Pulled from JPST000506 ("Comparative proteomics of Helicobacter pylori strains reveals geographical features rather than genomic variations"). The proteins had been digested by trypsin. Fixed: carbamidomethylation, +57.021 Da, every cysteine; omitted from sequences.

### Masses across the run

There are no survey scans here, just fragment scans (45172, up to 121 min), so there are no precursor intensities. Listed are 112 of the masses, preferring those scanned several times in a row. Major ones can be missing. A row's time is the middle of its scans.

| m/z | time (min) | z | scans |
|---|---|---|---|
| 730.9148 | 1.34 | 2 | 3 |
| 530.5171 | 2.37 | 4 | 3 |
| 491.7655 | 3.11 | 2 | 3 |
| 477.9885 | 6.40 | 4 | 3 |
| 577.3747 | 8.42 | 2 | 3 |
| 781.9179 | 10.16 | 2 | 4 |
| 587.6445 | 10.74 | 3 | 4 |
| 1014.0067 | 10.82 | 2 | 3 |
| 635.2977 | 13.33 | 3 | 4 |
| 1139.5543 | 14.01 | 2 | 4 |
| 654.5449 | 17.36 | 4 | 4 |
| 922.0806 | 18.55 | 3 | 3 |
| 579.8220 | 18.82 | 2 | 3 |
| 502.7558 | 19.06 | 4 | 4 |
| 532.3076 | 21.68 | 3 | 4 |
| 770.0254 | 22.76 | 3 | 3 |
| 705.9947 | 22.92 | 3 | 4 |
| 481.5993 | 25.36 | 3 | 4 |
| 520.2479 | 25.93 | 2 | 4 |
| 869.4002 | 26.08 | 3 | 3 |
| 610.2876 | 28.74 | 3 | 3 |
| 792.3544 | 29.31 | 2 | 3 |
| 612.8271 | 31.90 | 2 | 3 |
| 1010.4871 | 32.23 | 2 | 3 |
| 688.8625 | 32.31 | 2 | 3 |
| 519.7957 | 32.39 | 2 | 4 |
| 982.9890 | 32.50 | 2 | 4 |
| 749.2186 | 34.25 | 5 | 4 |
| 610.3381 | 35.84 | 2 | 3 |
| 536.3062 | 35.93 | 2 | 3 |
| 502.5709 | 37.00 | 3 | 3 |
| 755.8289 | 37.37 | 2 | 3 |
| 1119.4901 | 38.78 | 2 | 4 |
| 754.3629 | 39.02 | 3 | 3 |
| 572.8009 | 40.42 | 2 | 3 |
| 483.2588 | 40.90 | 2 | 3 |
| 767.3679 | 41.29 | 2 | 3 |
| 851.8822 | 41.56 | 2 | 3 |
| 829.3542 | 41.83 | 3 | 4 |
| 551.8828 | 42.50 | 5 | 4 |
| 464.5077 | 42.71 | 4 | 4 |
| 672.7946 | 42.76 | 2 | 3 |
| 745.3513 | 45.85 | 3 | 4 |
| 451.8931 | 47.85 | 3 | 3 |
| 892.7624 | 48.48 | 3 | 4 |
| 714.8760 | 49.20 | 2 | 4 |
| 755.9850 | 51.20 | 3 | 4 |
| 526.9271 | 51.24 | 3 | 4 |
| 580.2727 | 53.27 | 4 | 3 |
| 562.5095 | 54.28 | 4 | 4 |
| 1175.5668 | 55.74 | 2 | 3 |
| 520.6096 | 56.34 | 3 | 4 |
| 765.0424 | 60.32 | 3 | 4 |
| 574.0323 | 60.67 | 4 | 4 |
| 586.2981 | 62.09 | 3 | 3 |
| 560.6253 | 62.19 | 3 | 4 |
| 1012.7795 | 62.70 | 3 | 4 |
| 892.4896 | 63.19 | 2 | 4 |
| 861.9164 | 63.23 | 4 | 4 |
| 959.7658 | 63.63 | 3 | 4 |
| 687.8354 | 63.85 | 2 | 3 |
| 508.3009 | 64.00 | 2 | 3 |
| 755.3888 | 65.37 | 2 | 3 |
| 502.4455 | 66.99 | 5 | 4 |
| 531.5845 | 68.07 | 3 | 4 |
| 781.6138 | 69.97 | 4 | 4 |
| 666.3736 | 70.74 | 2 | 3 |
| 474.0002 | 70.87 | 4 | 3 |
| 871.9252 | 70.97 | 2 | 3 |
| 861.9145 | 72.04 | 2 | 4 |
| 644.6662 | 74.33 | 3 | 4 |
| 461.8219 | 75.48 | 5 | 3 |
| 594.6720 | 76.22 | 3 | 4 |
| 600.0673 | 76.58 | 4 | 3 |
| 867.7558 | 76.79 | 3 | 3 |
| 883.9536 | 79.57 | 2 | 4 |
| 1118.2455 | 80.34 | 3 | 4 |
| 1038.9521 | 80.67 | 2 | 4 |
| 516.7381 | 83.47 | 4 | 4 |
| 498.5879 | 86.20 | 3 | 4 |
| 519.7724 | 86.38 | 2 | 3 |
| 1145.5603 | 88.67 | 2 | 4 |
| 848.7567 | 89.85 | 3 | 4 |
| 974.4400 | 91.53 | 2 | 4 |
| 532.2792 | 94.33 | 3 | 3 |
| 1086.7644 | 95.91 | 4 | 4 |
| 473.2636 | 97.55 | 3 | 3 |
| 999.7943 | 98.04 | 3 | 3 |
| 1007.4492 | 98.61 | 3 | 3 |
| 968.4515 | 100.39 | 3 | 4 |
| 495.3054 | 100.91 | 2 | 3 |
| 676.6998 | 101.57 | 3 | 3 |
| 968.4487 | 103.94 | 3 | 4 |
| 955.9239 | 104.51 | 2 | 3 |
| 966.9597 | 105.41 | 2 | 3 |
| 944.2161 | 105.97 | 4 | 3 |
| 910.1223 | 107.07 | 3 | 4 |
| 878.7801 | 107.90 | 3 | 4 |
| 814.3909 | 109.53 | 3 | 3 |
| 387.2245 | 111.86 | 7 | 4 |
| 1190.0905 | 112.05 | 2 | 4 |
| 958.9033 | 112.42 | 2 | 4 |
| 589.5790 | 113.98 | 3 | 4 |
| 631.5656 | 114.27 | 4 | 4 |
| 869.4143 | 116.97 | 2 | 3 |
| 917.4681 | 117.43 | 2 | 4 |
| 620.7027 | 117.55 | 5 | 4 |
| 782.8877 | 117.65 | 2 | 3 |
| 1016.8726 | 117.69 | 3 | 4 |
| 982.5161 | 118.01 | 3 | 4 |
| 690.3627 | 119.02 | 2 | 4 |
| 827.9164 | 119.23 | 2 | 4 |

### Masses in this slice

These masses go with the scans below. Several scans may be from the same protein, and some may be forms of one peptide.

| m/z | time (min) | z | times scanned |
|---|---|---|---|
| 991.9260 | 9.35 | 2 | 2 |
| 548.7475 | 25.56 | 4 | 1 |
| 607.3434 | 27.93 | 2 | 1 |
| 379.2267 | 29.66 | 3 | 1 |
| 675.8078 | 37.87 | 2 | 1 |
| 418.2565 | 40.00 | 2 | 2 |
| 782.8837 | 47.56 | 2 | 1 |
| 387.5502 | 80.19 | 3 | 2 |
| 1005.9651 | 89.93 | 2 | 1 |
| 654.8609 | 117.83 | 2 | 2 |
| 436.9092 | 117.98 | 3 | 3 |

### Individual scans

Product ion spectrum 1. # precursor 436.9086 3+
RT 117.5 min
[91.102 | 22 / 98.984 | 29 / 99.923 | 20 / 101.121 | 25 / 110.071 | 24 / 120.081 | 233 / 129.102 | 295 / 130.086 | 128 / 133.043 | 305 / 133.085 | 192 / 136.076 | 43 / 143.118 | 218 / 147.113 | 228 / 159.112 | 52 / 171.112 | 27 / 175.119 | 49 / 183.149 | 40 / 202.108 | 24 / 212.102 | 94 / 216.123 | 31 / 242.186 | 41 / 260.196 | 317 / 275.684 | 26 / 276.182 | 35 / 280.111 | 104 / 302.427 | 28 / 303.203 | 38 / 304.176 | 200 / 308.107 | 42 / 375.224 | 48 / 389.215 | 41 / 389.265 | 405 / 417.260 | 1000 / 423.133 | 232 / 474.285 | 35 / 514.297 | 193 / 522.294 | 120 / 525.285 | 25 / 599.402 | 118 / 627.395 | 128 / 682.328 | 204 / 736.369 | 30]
Ion assignments:
  147.113 y1
  260.196 y2
  375.224 y3
  522.294 y4
  682.328 y5
  304.176 b2
  417.260 b3
  627.395 b5
  129.102 y1-H2O
  130.086 y1-NH3
  242.186 y2-H2O
  276.182 a2
  389.265 a3
  599.402 a5
  280.111 internal CF-CO
  308.107 internal CF
  423.133 internal CFD
  120.081 imm. F
  133.043 imm. C(cam)
Candidate: RFIPLCFDLK 0.99

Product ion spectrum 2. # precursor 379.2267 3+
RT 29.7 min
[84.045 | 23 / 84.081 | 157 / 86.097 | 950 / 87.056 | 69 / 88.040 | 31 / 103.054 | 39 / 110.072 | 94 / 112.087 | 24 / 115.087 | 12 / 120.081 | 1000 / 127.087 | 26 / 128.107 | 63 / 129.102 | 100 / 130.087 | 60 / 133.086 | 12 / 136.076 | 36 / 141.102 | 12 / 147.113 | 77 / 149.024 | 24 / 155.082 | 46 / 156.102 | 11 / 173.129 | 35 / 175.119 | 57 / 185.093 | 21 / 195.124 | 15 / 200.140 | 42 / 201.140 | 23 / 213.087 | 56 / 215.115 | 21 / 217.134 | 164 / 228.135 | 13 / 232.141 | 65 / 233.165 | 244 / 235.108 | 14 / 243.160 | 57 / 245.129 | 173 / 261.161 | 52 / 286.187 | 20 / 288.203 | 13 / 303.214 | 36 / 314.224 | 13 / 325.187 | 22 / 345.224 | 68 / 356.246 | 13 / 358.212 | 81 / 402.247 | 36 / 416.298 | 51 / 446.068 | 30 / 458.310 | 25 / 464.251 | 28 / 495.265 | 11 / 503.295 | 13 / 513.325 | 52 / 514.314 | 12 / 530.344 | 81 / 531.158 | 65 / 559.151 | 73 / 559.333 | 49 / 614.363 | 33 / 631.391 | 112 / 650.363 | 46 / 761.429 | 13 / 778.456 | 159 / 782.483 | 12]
Ion assignments: none
Candidate: no confident match

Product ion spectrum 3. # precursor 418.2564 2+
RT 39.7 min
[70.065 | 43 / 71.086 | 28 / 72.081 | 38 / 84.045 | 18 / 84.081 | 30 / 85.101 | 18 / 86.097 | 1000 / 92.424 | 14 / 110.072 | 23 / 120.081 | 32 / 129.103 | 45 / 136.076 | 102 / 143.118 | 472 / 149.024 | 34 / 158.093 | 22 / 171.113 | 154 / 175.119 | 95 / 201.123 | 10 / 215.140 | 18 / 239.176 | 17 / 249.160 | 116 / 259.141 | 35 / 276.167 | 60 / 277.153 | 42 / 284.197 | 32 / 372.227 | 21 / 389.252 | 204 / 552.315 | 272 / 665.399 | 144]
Ion assignments:
  175.119 y1
  276.167 y2
  389.252 y3
  552.315 y4
  665.399 y5
  171.113 b2
  284.197 b3
  158.093 y1-NH3
  259.141 y2-NH3
  372.227 y3-NH3
  143.118 a2
  215.140 internal LT
  249.160 internal LY-CO
  277.153 internal LY
  86.097 imm. L/I
  136.076 imm. Y
Candidate: GLLYLTR 0.99

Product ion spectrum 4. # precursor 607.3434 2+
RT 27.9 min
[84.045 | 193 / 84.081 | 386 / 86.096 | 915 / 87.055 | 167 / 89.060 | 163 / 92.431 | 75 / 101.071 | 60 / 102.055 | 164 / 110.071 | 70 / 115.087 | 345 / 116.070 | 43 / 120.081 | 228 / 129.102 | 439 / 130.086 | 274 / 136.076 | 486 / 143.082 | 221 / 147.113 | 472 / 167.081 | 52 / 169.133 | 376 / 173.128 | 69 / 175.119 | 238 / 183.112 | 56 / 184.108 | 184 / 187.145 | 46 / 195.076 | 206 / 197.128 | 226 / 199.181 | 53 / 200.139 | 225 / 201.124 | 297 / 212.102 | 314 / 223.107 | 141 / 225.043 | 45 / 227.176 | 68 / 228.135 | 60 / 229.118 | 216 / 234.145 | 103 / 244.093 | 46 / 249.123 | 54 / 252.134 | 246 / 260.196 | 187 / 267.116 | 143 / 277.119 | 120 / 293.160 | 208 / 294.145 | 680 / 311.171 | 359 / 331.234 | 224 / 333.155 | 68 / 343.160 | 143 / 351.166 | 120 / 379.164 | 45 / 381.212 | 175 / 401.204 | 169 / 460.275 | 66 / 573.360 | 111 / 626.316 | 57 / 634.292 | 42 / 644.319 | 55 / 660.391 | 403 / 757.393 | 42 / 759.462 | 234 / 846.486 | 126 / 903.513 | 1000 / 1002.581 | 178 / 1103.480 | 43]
Ion assignments:
  147.113 y1
  260.196 y2
  331.234 y3
  460.275 y4
  573.360 y5
  660.391 y6
  759.462 y7
  846.486 y8
  903.513 y9
  1002.581 y10
  212.102 b2
  311.171 b3
  129.102 y1-H2O
  130.086 y1-NH3
  195.076 b2-NH3
  293.160 b3-H2O
  294.145 b3-NH3
  351.166 b4-NH3
  87.055 a1
  184.108 a2
  169.133 internal PV-CO
  173.128 internal SL-CO
  183.112 internal SL-H2O
  197.128 internal PV
  201.124 internal SL
  401.204 internal SLEA
  84.045 imm. E-H2O
  84.081 imm. K-NH3
  86.096 imm. L/I
  102.055 imm. E
Candidate: NPVGSVSLEAIK 0.99

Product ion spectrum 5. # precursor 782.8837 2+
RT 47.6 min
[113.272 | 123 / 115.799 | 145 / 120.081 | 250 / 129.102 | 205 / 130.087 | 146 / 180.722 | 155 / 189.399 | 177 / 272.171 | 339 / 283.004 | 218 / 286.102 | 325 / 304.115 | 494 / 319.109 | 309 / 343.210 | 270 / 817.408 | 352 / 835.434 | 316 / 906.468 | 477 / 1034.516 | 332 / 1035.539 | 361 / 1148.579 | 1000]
Ion assignments:
  272.171 y2
  343.210 y3
  835.434 y7
  906.468 y8
  1034.516 y9
  1148.579 y10
  304.115 b3
  817.408 y7-H2O
  286.102 b3-H2O
Candidate: TSDLNQAYESIAPR 0.99

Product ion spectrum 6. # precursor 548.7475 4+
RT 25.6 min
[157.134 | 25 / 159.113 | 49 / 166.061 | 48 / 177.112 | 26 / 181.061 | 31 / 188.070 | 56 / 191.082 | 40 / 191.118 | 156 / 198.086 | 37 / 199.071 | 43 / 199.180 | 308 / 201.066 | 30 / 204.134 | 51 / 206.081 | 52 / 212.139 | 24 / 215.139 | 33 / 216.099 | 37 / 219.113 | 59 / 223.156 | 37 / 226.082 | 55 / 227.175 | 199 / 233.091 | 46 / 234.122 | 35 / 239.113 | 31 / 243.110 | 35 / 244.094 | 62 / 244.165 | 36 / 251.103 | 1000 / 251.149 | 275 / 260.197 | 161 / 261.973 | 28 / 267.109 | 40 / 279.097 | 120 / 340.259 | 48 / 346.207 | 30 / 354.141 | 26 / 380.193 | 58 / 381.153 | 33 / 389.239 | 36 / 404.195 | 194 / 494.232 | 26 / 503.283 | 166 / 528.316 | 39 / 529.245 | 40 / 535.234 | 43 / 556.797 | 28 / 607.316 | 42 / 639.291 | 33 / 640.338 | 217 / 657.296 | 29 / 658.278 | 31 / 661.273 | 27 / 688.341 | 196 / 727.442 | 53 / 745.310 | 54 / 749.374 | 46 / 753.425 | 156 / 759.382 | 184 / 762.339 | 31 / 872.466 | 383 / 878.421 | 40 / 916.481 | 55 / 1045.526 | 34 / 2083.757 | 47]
Ion assignments:
  260.197 y2
  389.239 y3
  503.283 y4
  640.338 y5
  753.425 y6
  916.481 y7
  1045.526 y8
  279.097 b2
  529.245 b4
  658.278 b5
  745.310 b6
  251.103 a2
  354.141 internal HES
  380.193 internal LHE
  381.153 internal HNE
  494.232 internal LHNE
Candidate: DYLHESCQNEYLHNELK 0.99

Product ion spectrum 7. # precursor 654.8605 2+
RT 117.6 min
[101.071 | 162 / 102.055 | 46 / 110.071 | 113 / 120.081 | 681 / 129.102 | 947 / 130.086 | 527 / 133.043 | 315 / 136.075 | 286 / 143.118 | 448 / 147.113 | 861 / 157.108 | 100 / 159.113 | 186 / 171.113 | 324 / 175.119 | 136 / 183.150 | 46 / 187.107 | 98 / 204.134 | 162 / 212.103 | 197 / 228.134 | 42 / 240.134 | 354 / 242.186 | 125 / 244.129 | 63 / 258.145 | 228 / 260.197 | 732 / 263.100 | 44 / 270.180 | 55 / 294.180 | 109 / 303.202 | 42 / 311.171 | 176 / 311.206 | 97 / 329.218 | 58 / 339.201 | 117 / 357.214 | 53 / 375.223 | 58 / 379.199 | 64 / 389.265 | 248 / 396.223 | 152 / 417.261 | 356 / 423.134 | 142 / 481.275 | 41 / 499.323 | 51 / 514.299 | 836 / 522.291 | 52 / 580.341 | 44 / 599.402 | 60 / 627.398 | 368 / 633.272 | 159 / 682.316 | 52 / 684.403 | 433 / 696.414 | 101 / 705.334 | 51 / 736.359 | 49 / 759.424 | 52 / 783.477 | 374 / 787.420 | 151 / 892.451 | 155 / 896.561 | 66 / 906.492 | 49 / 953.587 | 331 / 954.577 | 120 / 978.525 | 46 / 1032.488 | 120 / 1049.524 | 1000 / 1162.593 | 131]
Same neutral mass as scan 1, at another charge and at about the same time. Recurring here: scan 1's b3, b5, y1, y2, y3, y4 and y5.
Ion assignments:
  147.113 y1
  260.197 y2
  375.223 y3
  522.291 y4
  682.316 y5
  892.451 y7
  417.261 b3
  627.398 b5
  787.420 b6
  1049.524 b8
  1162.593 b9
  129.102 y1-H2O
  130.086 y1-NH3
  242.186 y2-H2O
  357.214 y3-H2O
  1032.488 b8-NH3
  389.265 a3
  599.402 a5
  263.100 internal FD
  423.134 internal CFD
  633.272 internal PLCFD
  120.081 imm. F
  133.043 imm. C(cam)
Candidate: RFIPLCFDLK 0.99
Likely co-fragmented peptide: GLSVGIVGLPNVGK (2+, m/z 655.40): b2 171.113, y2 204.134, b3 258.145, y3 303.202, y5 514.299, y7 684.403, y9 896.561

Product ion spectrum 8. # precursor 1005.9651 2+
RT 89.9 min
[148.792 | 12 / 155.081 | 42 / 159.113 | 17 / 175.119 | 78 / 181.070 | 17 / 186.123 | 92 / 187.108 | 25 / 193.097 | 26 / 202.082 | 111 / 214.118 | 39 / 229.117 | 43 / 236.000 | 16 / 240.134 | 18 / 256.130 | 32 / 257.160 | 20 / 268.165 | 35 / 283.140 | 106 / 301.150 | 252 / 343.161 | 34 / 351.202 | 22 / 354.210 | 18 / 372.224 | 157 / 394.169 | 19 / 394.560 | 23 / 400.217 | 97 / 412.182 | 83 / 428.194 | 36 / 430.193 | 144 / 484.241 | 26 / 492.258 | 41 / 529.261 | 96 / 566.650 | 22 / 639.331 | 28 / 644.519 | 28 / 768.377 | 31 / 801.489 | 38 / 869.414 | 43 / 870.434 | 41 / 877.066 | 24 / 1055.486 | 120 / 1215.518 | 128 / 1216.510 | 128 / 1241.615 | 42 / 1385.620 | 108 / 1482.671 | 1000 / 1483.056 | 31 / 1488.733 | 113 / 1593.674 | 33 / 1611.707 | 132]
Ion assignments:
  175.119 y1
  492.258 y4
  639.331 y5
  768.377 y6
  869.414 y7
  1055.486 y9
  1215.518 y10
  1385.620 y12
  1482.671 y13
  1611.707 y14
  187.108 b2
  301.150 b3
  400.217 b4
  529.261 b5
  257.160 y2-NH3
  1593.674 y14-H2O
  283.140 b3-H2O
  159.113 a2
  372.224 a4
  155.081 internal PG
  186.123 internal NV-CO
  202.082 internal SN
  214.118 internal NV
  229.117 internal VE
  268.165 internal PGL
  343.161 internal NVE
  428.194 internal PGLC
  430.193 internal SNVE
Candidate: VSNVEPGLCGETEFSMVR 0.99

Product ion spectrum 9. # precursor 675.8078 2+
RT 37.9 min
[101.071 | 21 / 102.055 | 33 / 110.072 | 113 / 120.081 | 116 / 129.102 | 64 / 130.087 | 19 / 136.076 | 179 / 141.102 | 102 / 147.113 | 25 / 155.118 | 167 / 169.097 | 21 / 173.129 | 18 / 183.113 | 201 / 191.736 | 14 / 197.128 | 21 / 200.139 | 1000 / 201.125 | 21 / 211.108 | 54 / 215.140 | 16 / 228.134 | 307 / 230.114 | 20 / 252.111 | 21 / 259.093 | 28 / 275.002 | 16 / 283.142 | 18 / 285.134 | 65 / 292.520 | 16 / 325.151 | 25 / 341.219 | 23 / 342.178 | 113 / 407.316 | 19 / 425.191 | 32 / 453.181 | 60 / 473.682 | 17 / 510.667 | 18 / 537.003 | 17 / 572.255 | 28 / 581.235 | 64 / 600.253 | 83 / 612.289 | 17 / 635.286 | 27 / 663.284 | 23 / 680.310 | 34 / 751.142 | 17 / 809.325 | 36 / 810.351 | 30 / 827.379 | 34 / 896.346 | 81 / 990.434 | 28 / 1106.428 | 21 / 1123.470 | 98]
Ion assignments:
  581.235 y4
  809.325 y6
  896.346 y7
  1123.470 y9
  228.134 b2
  342.178 b3
  211.108 b2-NH3
  325.151 b3-NH3
  200.139 a2
  173.129 internal LS-CO
  183.113 internal LS-H2O
  201.125 internal LS
  252.111 internal NH
  285.134 internal HF
  341.219 internal INL
  453.181 internal SNNH
  110.072 imm. H
  120.081 imm. F
  136.076 imm. Y
Candidate: NINLSNNHFYD 0.99

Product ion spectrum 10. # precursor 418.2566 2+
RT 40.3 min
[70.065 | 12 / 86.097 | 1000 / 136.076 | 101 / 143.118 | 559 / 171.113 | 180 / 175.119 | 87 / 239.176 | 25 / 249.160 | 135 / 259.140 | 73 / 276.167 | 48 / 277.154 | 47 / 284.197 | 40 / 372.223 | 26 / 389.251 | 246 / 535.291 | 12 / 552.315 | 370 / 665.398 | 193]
Same precursor as scan 3. Shared peaks include scan 3's b2, b3, y1, y2, y3, y4 and y5.
Ion assignments:
  175.119 y1
  276.167 y2
  389.251 y3
  552.315 y4
  665.398 y5
  171.113 b2
  284.197 b3
  259.140 y2-NH3
  372.223 y3-NH3
  535.291 y4-NH3
  143.118 a2
  249.160 internal LY-CO
  277.154 internal LY
  86.097 imm. L/I
  136.076 imm. Y
Candidate: GLLYLTR 0.99

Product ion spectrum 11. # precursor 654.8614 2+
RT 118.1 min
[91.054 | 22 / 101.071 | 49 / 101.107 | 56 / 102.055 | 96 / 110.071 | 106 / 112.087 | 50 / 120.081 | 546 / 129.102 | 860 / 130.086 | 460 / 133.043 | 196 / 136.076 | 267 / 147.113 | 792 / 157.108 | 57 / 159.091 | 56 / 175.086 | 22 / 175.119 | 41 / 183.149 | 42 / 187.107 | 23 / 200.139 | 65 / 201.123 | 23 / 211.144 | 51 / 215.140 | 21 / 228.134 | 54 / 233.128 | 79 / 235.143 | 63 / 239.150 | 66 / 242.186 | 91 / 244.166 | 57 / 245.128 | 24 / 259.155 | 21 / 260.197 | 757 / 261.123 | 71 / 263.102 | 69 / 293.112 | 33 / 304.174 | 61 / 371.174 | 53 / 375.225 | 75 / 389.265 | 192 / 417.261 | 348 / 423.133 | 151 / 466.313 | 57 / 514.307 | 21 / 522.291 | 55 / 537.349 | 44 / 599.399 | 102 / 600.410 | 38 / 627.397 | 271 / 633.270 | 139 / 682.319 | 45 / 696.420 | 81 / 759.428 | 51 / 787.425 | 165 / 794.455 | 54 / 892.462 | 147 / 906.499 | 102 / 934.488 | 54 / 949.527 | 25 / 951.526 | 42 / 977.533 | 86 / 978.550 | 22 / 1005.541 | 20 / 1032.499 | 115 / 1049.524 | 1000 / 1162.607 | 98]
Same precursor as scan 7. Shared peaks include scan 7's b8, b9, y1, y2, y3, y4, y5 and y7.
Ion assignments:
  147.113 y1
  260.197 y2
  375.225 y3
  522.291 y4
  682.319 y5
  892.462 y7
  1005.541 y8
  304.174 b2
  417.261 b3
  514.307 b4
  627.397 b5
  787.425 b6
  934.488 b7
  1049.524 b8
  1162.607 b9
  129.102 y1-H2O
  130.086 y1-NH3
  242.186 y2-H2O
  1032.499 b8-NH3
  389.265 a3
  599.399 a5
  759.428 a6
  906.499 a7
  183.149 internal IP-CO
  211.144 internal IP
  263.102 internal FD
  371.174 internal PLC
  423.133 internal CFD
  633.270 internal PLCFD
  101.107 imm. K
  112.087 imm. R-NH3
  120.081 imm. F
  133.043 imm. C(cam)
Candidate: RFIPLCFDLK 0.99

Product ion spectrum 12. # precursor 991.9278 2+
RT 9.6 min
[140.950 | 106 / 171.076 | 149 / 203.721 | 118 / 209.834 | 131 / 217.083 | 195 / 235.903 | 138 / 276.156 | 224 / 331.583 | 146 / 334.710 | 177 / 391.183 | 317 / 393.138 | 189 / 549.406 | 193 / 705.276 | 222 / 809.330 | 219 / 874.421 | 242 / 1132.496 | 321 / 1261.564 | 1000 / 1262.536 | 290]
Ion assignments:
  276.156 y2
  391.183 y3
  874.421 y7
  1132.496 y9
  1261.564 y10
  217.083 b2
  705.276 b6-NH3
  393.138 internal YDN
Candidate: TDYDNLEEENQQLDEK 0.90

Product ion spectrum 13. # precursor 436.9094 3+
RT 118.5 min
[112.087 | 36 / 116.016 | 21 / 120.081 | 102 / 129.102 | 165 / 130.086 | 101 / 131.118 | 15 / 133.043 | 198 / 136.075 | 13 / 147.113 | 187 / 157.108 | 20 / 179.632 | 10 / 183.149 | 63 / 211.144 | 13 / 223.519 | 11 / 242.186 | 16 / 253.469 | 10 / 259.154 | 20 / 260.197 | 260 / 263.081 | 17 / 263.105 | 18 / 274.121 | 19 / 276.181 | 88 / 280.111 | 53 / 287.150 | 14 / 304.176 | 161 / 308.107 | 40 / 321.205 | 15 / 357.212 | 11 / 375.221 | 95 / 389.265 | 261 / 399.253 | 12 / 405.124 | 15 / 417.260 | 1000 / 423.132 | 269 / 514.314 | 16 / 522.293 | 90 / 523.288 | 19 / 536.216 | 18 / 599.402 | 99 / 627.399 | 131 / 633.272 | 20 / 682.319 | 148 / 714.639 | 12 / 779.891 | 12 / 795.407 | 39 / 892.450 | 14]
Same neutral mass as scan 7, in a different charge state. Shared peaks include that scan's b3, b5, y1, y2, y3, y4, y5 and y7.
Ion assignments:
  147.113 y1
  260.197 y2
  375.221 y3
  522.293 y4
  682.319 y5
  795.407 y6
  892.450 y7
  304.176 b2
  417.260 b3
  514.314 b4
  627.399 b5
  129.102 y1-H2O
  130.086 y1-NH3
  242.186 y2-H2O
  357.212 y3-H2O
  287.150 b2-NH3
  399.253 b3-H2O
  276.181 a2
  389.265 a3
  599.402 a5
  183.149 internal IP-CO
  211.144 internal IP
  274.121 internal LC
  280.111 internal CF-CO
  308.107 internal CF
  423.132 internal CFD
  536.216 internal LCFD
  633.272 internal PLCFD
  112.087 imm. R-NH3
  120.081 imm. F
  133.043 imm. C(cam)
Candidate: RFIPLCFDLK 0.99

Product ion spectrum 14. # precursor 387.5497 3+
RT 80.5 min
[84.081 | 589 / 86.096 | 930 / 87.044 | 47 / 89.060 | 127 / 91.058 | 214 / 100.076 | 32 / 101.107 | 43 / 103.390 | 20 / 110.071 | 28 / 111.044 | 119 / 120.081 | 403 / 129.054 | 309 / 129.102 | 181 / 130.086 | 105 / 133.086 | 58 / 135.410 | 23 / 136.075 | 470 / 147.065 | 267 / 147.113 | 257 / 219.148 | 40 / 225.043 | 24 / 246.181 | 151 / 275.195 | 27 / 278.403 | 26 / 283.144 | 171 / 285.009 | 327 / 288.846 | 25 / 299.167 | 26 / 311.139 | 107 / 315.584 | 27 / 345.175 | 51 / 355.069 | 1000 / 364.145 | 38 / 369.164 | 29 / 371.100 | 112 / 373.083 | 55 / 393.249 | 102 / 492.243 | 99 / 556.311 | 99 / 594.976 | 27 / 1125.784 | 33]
Ion assignments:
  147.113 y1
  246.181 y2
  393.249 y3
  556.311 y4
  345.175 b3
  492.243 b4
  129.102 y1-H2O
  130.086 y1-NH3
  101.107 a1
  84.081 imm. K-NH3
  86.096 imm. L/I
  120.081 imm. F
  136.075 imm. Y
Candidate: KTDFLYFVK 0.99

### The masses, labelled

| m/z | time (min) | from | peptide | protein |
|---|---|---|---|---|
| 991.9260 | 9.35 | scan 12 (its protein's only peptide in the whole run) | TDYDNLEEENQQLDEK | Outer membrane beta-barrel protein (A0ABD7CB85) (rests on one peptide) |
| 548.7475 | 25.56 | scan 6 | DYLHESCQNEYLHNELK | Uncharacterized protein (A0A0B2DWU9) |
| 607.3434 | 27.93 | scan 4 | NPVGSVSLEAIK | a variant or close relative of mltG |
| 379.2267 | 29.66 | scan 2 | no label | - |
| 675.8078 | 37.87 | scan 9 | NINLSNNHFYD | mltG |
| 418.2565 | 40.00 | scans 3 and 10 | GLLYLTR | Oxidoreductase (A0A1A9H932) |
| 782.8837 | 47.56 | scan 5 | TSDLNQAYESIAPR | mltG |
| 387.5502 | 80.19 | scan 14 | KTDFLYFVK | mltG |
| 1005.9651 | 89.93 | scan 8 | VSNVEPGLCGETEFSMVR | Oxidoreductase (A0A1A9H932) |
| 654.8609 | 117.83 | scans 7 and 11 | RFIPLCFDLK | Oxidoreductase (A0A1A9H932) |
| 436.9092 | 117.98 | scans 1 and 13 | RFIPLCFDLK | Oxidoreductase (A0A1A9H932) |

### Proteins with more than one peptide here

- Scans 1, 3, 7, 8, 10, 11 and 13: 3 peptides of Oxidoreductase (AA973_04875, A0A1A9H932). These scans cover residues 48-57, 110-116 and 173-190 of its 250 residues.
- Scans 4, 5, 9 and 14: 4 peptides of Endolytic murein transglycosylase (mltG, A0ABD7CCF3) or of its close relatives.